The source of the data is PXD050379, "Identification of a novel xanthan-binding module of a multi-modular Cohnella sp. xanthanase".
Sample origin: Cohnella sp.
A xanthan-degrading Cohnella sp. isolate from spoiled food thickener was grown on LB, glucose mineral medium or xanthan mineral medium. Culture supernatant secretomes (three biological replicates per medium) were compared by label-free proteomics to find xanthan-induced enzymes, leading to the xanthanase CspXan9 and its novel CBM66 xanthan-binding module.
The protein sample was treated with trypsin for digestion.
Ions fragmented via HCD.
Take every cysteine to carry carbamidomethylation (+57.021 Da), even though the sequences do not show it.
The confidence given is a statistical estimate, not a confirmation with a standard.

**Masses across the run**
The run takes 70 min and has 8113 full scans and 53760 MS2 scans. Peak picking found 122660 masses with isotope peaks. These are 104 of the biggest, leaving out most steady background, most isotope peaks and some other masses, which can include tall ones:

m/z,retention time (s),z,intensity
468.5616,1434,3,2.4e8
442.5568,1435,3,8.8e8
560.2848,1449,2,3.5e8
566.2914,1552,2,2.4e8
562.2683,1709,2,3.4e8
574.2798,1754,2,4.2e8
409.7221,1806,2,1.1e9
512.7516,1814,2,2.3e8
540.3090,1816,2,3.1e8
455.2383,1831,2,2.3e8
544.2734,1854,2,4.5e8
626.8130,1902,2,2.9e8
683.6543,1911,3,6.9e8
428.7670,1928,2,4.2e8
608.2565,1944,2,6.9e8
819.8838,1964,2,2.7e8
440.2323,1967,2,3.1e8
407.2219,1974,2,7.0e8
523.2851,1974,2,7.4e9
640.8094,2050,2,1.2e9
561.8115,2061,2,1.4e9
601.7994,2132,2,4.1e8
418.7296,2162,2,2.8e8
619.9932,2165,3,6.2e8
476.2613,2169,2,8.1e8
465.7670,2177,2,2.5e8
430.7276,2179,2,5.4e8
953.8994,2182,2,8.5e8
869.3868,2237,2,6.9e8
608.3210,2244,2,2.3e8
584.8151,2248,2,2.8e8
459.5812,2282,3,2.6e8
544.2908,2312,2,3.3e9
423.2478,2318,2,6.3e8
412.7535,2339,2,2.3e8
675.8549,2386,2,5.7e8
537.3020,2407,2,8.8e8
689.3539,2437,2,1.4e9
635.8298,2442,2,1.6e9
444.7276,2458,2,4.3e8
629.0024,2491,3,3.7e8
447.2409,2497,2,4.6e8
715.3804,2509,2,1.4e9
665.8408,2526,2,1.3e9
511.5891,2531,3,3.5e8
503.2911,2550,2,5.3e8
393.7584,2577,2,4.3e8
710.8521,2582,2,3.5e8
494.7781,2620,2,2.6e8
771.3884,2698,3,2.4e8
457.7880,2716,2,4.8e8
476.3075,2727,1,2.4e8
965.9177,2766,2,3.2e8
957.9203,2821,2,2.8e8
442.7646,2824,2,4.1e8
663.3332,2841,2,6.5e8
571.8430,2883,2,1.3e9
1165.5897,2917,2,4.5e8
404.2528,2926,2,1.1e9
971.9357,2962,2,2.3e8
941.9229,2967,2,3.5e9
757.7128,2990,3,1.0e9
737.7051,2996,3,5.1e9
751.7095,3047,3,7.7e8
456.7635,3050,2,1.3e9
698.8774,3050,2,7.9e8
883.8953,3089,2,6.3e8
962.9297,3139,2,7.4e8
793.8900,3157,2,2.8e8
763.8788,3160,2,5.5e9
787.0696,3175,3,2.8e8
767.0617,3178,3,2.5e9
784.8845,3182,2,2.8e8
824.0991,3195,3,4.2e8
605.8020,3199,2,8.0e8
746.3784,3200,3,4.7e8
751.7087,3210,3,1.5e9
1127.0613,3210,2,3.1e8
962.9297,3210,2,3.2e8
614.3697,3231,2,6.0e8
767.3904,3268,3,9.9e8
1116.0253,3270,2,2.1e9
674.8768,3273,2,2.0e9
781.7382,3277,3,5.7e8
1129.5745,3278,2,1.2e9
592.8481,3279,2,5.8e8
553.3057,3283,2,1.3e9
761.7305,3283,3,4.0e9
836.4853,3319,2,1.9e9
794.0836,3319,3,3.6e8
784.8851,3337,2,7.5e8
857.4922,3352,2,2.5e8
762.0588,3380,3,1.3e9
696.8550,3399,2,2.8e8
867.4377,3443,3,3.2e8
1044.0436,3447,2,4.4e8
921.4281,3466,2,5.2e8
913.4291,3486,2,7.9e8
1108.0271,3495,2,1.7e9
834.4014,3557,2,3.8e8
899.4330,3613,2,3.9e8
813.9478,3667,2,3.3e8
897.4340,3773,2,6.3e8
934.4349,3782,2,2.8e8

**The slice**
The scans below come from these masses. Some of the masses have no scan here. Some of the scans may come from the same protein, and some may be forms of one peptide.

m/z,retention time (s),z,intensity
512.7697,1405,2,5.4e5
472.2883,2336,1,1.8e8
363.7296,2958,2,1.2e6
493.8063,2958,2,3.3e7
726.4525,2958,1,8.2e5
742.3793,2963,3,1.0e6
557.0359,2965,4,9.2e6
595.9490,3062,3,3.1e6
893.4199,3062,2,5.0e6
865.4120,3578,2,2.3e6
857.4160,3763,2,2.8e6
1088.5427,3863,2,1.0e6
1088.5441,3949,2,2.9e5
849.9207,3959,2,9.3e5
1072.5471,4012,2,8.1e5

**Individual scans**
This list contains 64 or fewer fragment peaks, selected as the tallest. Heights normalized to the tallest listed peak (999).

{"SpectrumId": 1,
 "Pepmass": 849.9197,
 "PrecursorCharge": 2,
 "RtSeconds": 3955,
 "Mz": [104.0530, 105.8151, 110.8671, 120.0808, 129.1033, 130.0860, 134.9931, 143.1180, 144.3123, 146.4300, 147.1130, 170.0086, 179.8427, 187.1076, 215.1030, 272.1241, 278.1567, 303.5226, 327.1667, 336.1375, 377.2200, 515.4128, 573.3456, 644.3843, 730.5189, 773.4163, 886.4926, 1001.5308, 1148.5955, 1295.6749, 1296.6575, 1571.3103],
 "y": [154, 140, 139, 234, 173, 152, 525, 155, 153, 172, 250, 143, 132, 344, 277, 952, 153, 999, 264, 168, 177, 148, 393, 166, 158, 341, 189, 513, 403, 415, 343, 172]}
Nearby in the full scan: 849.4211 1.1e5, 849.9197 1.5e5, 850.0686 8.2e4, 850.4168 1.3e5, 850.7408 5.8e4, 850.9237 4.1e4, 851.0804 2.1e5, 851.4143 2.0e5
Proposed sequence: DVGMFFDLEAPVVMK as its M+1 isotope [firm]
Interpreted peaks:
104.05 imm(M)
120.08 imm(F)
129.10 y1-H2O
130.09 y1-NH3
147.11 y1
187.11 a2
215.10 b2
272.12 b3
278.16 y2
336.14 int. GMF
377.22 y3
573.35 y5
644.38 y6
773.42 y7
886.49 y8
1001.53 y9
1148.60 y10
1295.67 y11

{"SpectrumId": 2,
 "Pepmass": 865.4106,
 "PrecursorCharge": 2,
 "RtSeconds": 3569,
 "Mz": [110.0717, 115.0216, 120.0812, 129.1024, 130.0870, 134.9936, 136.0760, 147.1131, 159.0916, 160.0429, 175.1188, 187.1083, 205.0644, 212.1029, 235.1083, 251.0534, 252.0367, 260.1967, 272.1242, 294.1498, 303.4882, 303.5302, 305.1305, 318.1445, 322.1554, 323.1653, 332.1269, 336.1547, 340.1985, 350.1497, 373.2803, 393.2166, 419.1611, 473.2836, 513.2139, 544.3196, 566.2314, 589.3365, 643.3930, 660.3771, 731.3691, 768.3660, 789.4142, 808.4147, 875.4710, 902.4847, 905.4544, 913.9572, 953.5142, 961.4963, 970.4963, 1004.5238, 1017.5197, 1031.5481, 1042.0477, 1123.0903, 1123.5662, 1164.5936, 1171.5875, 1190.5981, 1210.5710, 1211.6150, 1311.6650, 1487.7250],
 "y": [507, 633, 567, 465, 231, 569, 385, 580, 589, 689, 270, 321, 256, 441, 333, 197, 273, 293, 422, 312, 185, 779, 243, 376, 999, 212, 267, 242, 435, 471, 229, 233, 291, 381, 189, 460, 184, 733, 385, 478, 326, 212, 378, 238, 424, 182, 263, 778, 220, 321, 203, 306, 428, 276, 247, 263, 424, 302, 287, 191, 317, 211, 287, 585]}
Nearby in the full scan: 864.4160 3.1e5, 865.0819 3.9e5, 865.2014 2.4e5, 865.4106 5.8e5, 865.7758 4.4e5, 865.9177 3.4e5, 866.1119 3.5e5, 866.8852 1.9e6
Proposed sequence: DVGM(+15.99)FFDLEAPVVM(+15.99)K [firm]
Interpreted peaks:
120.08 imm(F)
129.10 y1-H2O
130.09 y1-NH3
147.11 y1
187.11 a2
272.12 b3
294.15 y2
393.22 y3
419.16 b4
566.23 b5
589.34 y5
660.38 y6
789.41 y7
902.48 y8
1017.52 y9
1164.59 y10
1311.67 y11

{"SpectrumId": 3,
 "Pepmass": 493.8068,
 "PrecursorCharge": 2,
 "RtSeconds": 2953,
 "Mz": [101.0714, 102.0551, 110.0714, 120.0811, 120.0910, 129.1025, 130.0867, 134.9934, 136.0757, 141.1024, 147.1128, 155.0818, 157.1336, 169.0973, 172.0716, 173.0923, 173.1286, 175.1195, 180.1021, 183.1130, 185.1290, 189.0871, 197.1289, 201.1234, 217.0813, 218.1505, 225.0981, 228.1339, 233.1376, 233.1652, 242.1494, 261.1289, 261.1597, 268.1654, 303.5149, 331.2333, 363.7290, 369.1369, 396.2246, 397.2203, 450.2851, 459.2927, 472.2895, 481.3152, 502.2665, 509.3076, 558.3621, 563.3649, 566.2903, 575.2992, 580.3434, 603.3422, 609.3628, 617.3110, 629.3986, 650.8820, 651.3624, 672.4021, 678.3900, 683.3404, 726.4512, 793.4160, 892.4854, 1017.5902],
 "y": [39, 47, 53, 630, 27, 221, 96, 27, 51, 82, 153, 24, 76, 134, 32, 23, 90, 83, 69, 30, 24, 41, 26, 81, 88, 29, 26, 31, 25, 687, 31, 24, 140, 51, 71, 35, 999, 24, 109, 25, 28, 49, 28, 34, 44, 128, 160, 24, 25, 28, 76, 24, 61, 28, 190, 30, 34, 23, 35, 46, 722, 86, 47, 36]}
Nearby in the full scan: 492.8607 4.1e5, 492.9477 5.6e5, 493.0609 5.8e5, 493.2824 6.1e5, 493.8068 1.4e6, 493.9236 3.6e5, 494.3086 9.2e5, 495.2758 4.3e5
Proposed sequence: FLPAVQLAK [firm]
Interpreted peaks:
101.07 imm(Q)
120.08 imm(F)
129.10 y1-H2O
130.09 y1-NH3
141.10 int. PA-CO
147.11 y1
157.13 int. LA-CO
169.10 int. PA
185.13 int. LA
201.12 y2-NH3
218.15 y2
228.13 int. VQ
233.17 a2
242.15 int. QL
261.16 b2
268.17 int. PAV
331.23 y3
363.73 y7²⁺
396.22 int. PAVQ
459.29 y4
509.31 int. PAVQL
558.36 y5
580.34 int. PAVQLA
629.40 y6
726.45 y7
Further peaks fit a co-eluting peptide: LSEEQVDDLFKR (3+, m/z 493.59): y1 175.12, y3 450.29, y4 563.36, y5 678.39, y6 793.42, y7 892.49

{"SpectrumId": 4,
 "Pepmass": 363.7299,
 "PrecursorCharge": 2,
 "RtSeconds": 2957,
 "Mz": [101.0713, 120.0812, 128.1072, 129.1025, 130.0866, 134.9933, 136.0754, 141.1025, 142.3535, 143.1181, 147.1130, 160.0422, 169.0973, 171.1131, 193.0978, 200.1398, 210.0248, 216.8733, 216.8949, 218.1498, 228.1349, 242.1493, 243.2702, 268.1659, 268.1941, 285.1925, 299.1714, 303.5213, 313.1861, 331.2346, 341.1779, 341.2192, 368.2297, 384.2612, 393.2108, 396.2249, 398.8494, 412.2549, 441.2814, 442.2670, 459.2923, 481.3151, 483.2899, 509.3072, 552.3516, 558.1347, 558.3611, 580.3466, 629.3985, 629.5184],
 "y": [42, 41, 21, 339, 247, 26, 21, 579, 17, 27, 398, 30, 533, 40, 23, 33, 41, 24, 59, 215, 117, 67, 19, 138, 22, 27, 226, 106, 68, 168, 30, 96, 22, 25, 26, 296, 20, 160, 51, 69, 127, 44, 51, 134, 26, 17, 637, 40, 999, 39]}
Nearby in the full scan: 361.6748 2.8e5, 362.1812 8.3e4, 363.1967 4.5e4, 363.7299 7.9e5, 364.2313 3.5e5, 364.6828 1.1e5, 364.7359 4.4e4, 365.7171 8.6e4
Relative to scan 3, the neutral mass is about 260.15 Da lighter. The two peak together, so the shorter may have broken off the longer in the ion source. The peaks in common include that scan's y1, y2, y3, y4, y5 and y6.
Proposed sequence: PAVQLAK [firm]
Interpreted peaks:
101.07 imm(Q)
129.10 y1-H2O
130.09 y1-NH3
141.10 a2
143.12 int. AV-CO
147.11 y1
169.10 b2
171.11 int. AV
200.14 y2-H2O
218.15 y2
228.13 int. VQ
242.15 int. QL
268.17 b3
299.17 int. AVQ
313.19 int. QLA
331.23 y3
341.22 int. VQL
368.23 a4
396.22 b4
412.25 int. AVQL
441.28 y4-H2O
442.27 y4-NH3
459.29 y4
481.32 a5
509.31 b5
552.35 a6
558.36 y5
580.35 b6
629.40 y6

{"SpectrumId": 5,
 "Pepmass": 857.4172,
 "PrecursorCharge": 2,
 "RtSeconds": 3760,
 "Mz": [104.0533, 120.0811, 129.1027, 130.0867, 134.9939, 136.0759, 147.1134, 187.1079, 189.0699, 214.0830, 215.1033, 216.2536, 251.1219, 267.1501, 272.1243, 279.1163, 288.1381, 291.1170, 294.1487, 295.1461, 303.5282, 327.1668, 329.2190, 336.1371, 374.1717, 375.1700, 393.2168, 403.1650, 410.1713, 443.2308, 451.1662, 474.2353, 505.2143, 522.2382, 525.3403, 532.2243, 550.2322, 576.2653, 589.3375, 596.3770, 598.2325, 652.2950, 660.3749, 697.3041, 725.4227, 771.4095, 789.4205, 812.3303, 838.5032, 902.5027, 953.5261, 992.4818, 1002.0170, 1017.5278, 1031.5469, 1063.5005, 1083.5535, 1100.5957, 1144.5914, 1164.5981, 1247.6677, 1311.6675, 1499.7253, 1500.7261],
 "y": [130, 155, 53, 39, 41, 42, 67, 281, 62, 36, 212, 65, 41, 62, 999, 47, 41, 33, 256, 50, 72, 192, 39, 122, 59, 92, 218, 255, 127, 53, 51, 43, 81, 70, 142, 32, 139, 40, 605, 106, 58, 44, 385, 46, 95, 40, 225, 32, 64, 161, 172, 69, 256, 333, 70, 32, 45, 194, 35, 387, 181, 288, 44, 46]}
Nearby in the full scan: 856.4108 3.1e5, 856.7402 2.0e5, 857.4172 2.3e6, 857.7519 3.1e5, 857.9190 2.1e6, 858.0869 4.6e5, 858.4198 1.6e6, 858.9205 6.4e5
Relative to scan 2, the neutral mass is about 15.99 Da lighter. Shared peaks include that scan's y3, y5, y6, y7, y8, y9, y10 and y11. Moved by the same mass: scan 2's b4 to 403.17, b5 to 550.23.
Proposed sequence: DVGMFFDLEAPVVM(+15.99)K [firm]
Interpreted peaks:
104.05 imm(M)
120.08 imm(F)
129.10 y1-H2O
130.09 y1-NH3
147.11 y1
187.11 a2
189.07 int. GM
215.10 b2
251.12 int. MF-CO
267.15 int. FF-CO
272.12 b3
279.12 int. MF
288.14 int. VGM
294.15 y2
295.15 int. FF
329.22 y3-CH4SO
336.14 int. GMF
375.17 a4
393.22 y3
403.17 b4
410.17 int. FFD
443.23 int. PVVM(+15.99)
522.24 a5
525.34 y5-CH4SO
532.22 b5-H2O
550.23 b5
589.34 y5
596.38 y6-CH4SO
660.37 y6
697.30 b6
725.42 y7-CH4SO
771.41 y7-H2O
789.42 y7
812.33 b7
838.50 y8-CH4SO
902.50 y8
953.53 y9-CH4SO
1017.53 y9
1100.60 y10-CH4SO
1164.60 y10
1247.67 y11-CH4SO
1311.67 y11
1499.73 y13
1500.73 y13 isotope

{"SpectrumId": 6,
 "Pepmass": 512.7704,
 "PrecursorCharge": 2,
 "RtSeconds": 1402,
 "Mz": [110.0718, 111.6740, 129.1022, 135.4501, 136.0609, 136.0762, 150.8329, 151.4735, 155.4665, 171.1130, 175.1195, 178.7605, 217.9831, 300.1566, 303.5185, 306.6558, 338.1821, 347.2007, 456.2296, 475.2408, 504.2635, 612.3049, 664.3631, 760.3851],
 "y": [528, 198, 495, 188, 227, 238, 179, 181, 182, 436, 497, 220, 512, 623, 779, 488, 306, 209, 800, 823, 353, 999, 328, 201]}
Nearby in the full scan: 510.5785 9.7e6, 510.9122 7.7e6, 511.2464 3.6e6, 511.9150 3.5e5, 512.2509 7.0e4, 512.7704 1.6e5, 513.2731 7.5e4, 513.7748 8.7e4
Proposed sequence: LGEIHHYR [firm]
Interpreted peaks:
110.07 imm(H)
136.08 imm(Y)
171.11 b2
175.12 y1
300.16 b3
306.66 y4²⁺
338.18 y2
456.23 y7²⁺
475.24 y3
504.26 parent-NH3²⁺
612.30 y4

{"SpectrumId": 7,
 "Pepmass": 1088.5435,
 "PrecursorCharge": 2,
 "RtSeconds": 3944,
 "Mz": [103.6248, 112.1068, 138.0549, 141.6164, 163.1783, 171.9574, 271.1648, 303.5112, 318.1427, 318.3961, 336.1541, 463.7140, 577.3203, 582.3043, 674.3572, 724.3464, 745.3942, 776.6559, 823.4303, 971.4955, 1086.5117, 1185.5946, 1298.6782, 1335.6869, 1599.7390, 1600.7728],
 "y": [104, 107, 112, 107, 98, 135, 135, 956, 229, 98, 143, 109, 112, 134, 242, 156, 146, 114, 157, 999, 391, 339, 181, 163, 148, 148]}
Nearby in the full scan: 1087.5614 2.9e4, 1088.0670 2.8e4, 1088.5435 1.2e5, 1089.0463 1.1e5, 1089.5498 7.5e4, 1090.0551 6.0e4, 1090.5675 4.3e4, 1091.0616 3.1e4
Proposed sequence: ATYLQDWLVDPEAPLAW(+31.99)R [speculative]
Interpreted peaks:
318.14 b3-H2O
336.15 b3
577.32 y4
674.36 y5
745.39 y6
971.50 y8
1086.51 y9
1185.59 y10
1298.68 y11
1599.74 b14

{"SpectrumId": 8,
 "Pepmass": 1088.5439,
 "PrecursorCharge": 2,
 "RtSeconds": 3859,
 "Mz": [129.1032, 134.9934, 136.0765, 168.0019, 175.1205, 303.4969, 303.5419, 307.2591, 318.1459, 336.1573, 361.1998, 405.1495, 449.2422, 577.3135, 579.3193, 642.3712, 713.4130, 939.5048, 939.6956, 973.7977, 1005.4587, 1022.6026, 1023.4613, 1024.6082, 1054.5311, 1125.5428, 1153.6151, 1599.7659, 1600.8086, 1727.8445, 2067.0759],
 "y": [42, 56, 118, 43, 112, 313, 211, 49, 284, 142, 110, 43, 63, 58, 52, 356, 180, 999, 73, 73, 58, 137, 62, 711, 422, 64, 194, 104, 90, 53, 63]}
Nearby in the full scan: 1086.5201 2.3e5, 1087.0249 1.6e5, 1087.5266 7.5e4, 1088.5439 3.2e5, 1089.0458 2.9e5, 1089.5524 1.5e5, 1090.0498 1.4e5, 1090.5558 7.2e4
Proposed sequence: ATYLQDW(+31.99)LVDPEAPLAWR [good]
Interpreted peaks:
136.08 imm(Y)
175.12 y1
318.15 b3-H2O
336.16 b3
361.20 y2
449.24 b4
577.31 y10²⁺
579.32 int. PEAPLA
642.37 y5
713.41 y6
939.50 y8
1005.46 b8-H2O
1023.46 b8
1054.53 y9
1153.62 y10
1599.77 y13
1727.84 y14

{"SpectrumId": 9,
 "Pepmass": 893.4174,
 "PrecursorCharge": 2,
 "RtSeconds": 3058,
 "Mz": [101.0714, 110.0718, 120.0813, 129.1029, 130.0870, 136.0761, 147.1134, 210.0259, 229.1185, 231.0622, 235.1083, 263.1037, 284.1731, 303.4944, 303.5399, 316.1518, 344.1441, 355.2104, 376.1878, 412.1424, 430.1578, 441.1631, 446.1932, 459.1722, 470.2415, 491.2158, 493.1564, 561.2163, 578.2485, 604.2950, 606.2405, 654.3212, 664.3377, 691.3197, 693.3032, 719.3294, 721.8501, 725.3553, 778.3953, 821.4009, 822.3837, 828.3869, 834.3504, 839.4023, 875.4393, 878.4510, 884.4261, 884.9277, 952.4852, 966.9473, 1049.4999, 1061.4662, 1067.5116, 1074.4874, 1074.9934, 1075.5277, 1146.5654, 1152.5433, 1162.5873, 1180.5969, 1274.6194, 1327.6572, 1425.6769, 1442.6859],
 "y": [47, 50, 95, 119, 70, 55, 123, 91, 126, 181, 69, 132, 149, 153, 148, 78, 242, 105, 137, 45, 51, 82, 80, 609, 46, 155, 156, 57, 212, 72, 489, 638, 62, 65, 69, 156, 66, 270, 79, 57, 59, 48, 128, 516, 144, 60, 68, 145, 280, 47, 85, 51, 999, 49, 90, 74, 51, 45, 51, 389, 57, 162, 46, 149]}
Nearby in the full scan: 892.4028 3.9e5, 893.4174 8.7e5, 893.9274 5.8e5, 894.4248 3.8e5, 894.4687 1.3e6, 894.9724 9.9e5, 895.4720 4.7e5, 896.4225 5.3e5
Proposed sequence: DDIDFIDINAPSDAHK [firm]
Interpreted peaks:
110.07 imm(H)
120.08 imm(F)
129.10 y1-H2O
130.09 y1-NH3
147.11 y1
229.12 int. DI
231.06 b2
235.11 int. DF-CO
263.10 int. DF
284.17 y2
316.15 a3
344.14 b3
355.21 y3
376.19 int. IDF
441.16 b4-H2O
459.17 b4
470.24 y4
491.22 int. DIDF
578.25 a5
606.24 b5
654.32 y6
664.34 y12²⁺
719.33 b6
721.85 y13²⁺
725.36 y7
778.40 y14²⁺
821.40 y8-H2O
822.38 y8-NH3
834.35 b7
839.40 y8
884.43 parent-H2O²⁺
952.49 y9
1049.50 y10-H2O
1061.47 b9
1067.51 y10
1162.59 y11-H2O
1180.60 y11
1327.66 y12
1425.68 y13-NH3
1442.69 y13

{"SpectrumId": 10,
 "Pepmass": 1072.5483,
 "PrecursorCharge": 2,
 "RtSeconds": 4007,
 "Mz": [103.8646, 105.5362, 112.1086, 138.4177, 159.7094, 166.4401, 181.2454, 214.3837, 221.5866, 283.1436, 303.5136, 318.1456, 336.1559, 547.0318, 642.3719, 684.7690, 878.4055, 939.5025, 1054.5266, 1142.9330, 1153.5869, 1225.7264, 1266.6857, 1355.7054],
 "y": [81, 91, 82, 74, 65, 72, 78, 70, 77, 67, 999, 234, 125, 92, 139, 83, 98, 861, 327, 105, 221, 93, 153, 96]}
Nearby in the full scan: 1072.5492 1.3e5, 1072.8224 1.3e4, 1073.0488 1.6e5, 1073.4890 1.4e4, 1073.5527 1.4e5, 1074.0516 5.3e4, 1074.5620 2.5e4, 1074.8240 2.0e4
Against scan 8, the neutral mass is about 31.99 Da lighter. Shared peaks include that scan's b3, y5, y8 and y9.
Proposed sequence: ATYLQDWLVDPEAPLAWR [good]
Interpreted peaks:
318.15 b3-H2O
336.16 b3
642.37 y5
878.41 b7
939.50 y8
1054.53 y9
1153.59 y10
1266.69 y11

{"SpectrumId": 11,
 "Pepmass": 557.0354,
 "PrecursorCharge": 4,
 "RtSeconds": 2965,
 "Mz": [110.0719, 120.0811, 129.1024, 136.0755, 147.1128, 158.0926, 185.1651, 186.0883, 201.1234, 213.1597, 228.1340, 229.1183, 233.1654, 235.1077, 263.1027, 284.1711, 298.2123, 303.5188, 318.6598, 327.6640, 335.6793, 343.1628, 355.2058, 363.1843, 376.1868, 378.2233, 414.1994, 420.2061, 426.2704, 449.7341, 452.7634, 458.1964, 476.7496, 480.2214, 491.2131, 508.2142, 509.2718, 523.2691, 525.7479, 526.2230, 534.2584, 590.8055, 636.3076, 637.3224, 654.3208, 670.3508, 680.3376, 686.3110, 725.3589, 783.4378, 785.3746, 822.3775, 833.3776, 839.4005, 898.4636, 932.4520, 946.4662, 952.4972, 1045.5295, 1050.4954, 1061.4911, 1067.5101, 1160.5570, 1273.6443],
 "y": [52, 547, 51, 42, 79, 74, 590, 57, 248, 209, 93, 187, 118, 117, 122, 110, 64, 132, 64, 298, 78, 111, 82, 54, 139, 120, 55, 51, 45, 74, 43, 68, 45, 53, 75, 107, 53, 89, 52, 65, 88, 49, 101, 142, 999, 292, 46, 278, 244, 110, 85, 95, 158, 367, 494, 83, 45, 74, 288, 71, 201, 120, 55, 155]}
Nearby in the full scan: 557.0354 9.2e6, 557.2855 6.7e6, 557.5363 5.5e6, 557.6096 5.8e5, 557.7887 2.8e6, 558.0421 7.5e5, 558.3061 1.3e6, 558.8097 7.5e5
Compared with scan 9, the neutral mass is about 439.29 Da heavier. The peaks in common include scan 9's y1, y2, y3, y6, y7, y8 and y10. Moved by the same mass: that scan's b2 to 670.35 (b6 here), b3 to 783.44 (b7 here), b4 to 898.46 (b8 here), b5 to 1045.53 (b9 here), b7 to 1273.64 (b11 here).
Proposed sequence: LVARDDIDFIDINAPSDAHK [firm]
Interpreted peaks:
110.07 imm(H)
120.08 imm(F)
129.10 y1-H2O
147.11 y1
158.09 int. NA-CO
185.17 a2
186.09 int. NA
201.12 int. DI-CO
213.16 b2
228.13 int. IN
229.12 int. DI
235.11 int. DF-CO
263.10 int. DF
284.17 y2
318.66 y6-H2O²⁺
327.66 y6²⁺
335.68 b6²⁺
343.16 int. DIN
355.21 y3
363.18 y7²⁺
376.19 int. IDF
414.20 int. DINA
420.21 y8²⁺
449.73 b8²⁺
458.20 int. ARDD
476.75 y9²⁺
491.21 int. DIDF
508.21 int. PSDAH
523.27 b9²⁺
525.75 y10-NH3²⁺
534.26 y10²⁺
590.81 y11²⁺
636.31 y6-H2O
637.32 b11²⁺
654.32 y6
670.35 b6
725.36 y7
783.44 b7
822.38 y8-NH3
839.40 y8
898.46 b8
1045.53 b9
1050.50 y10-NH3
1067.51 y10
1273.64 b11

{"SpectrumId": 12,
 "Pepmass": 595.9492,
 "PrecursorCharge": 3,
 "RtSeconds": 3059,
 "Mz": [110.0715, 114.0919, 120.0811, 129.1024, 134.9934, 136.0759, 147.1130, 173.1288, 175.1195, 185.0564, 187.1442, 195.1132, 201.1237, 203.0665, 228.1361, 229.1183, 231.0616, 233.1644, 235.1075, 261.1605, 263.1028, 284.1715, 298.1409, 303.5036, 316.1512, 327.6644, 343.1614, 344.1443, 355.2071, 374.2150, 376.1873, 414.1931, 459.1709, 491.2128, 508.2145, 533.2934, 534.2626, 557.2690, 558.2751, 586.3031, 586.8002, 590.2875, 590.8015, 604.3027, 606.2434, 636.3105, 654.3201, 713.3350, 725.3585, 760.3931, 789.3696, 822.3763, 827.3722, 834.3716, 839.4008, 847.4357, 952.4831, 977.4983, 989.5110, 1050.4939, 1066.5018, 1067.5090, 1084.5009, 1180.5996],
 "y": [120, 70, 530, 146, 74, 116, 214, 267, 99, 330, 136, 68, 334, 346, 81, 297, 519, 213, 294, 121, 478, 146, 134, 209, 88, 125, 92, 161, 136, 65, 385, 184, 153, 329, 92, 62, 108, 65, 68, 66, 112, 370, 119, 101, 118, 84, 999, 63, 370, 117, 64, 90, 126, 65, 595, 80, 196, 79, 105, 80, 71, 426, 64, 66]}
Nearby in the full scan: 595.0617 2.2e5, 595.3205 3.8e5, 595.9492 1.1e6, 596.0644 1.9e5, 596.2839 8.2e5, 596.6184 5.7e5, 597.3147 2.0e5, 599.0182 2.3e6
The same neutral mass as scan 9, at another charge and at about the same time. Shared peaks include that scan's y2, y3, y6, y7, y8, y9, y10 and y11.
Proposed sequence: DDIDFIDINAPSDAHK [firm]
Interpreted peaks:
110.07 imm(H)
120.08 imm(F)
129.10 y1-H2O
147.11 y1
201.12 int. DI-CO
203.07 a2
228.14 int. IN
229.12 int. DI
231.06 b2
233.16 int. FI-CO
235.11 int. DF-CO
261.16 int. FI
263.10 int. DF
284.17 y2
316.15 a3
327.66 y6²⁺
343.16 int. DIN
344.14 b3
355.21 y3
376.19 int. IDF
459.17 b4
491.21 int. DIDF
508.21 int. PSDAH
534.26 y10²⁺
557.27 y5
590.80 y11²⁺
606.24 b5
636.31 y6-H2O
654.32 y6
713.34 y13-NH3²⁺
725.36 y7
822.38 y8-NH3
839.40 y8
952.48 y9
1050.49 y10-NH3
1067.51 y10
1180.60 y11

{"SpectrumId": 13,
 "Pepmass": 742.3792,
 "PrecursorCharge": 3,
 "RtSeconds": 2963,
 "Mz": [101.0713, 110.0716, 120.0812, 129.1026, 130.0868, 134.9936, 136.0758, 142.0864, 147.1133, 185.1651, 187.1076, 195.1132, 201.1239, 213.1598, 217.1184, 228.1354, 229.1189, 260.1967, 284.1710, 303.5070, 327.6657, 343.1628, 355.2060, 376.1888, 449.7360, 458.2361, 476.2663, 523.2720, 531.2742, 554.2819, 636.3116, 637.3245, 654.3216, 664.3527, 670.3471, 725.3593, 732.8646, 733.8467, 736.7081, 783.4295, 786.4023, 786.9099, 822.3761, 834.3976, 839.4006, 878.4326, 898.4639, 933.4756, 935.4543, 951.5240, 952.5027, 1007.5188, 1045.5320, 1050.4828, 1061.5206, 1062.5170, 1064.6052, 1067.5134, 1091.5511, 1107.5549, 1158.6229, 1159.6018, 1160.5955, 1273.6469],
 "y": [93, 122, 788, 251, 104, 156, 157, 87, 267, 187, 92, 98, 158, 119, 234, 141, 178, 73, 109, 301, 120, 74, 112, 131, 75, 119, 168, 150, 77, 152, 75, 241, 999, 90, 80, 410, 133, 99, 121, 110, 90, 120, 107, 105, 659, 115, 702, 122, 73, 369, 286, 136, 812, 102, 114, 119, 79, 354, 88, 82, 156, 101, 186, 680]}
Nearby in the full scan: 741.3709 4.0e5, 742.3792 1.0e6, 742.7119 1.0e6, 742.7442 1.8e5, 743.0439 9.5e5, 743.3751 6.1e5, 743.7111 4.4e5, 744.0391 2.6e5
The same neutral mass as scan 11, in a different charge state and at about the same time. Shared peaks include scan 11's y1, y2, y3, y6, y6²⁺, y7, y8 and y10.
Proposed sequence: LVARDDIDFIDINAPSDAHK [firm]
Interpreted peaks:
110.07 imm(H)
120.08 imm(F)
129.10 y1-H2O
130.09 y1-NH3
147.11 y1
185.17 a2
201.12 int. DI-CO
213.16 b2
228.14 int. IN
229.12 int. DI
284.17 y2
327.67 y6²⁺
343.16 int. DIN
355.21 y3
376.19 int. IDF
449.74 b8²⁺
523.27 b9²⁺
636.31 y6-H2O
637.32 b11²⁺
654.32 y6
670.35 b6
725.36 y7
736.71 parent-NH3³⁺
783.43 b7
786.40 b14²⁺
786.91 b14²⁺ isotope
822.38 y8-NH3
839.40 y8
898.46 b8
935.45 y9-NH3
1045.53 b9
1050.48 y10-NH3
1067.51 y10
1158.62 b10
1273.65 b11

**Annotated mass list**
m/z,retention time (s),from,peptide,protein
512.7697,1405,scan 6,LGEIHHYR,Gfo/Idh/MocA family oxidoreductase (A0ABT6TK90)
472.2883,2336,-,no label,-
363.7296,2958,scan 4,PAVQLAK,Gfo/Idh/MocA family oxidoreductase (A0ABT6TK90)
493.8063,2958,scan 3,FLPAVQLAK,Gfo/Idh/MocA family oxidoreductase (A0ABT6TK90)
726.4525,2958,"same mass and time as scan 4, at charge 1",PAVQLAK,Gfo/Idh/MocA family oxidoreductase (A0ABT6TK90)
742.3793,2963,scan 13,LVARDDIDFIDINAPSDAHK,Gfo/Idh/MocA family oxidoreductase (A0ABT6TK90)
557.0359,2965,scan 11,LVARDDIDFIDINAPSDAHK,Gfo/Idh/MocA family oxidoreductase (A0ABT6TK90)
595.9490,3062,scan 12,DDIDFIDINAPSDAHK,Gfo/Idh/MocA family oxidoreductase (A0ABT6TK90)
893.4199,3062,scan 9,DDIDFIDINAPSDAHK,Gfo/Idh/MocA family oxidoreductase (A0ABT6TK90)
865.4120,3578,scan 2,DVGM(+15.99)FFDLEAPVVM(+15.99)K,Gfo/Idh/MocA family oxidoreductase (A0ABT6TK90)
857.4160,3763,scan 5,DVGMFFDLEAPVVM(+15.99)K,Gfo/Idh/MocA family oxidoreductase (A0ABT6TK90)
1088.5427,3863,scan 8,ATYLQDW(+31.99)LVDPEAPLAWR,Gfo/Idh/MocA family oxidoreductase (A0ABT6TK90)
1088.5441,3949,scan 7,ATYLQDWLVDPEAPLAW(+31.99)R (only a guess),"Gfo/Idh/MocA family oxidoreductase (A0ABT6TK90), if the peptide is right"
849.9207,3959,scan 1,DVGMFFDLEAPVVMK as its M+1 isotope,Gfo/Idh/MocA family oxidoreductase (A0ABT6TK90)
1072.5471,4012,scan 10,ATYLQDWLVDPEAPLAWR,Gfo/Idh/MocA family oxidoreductase (A0ABT6TK90)

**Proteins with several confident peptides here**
- Scans 1, 2, 3, 4, 5, 6, 8, 9, 10, 11, 12 and 13: 7 peptides of Gfo/Idh/MocA family oxidoreductase (KB449_19400, A0ABT6TK90, Cohnella hashimotonis). These scans cover residues 17-31, 60-79, 127-135 and 143-168 of its 377 residues. Scan 7 may belong here too.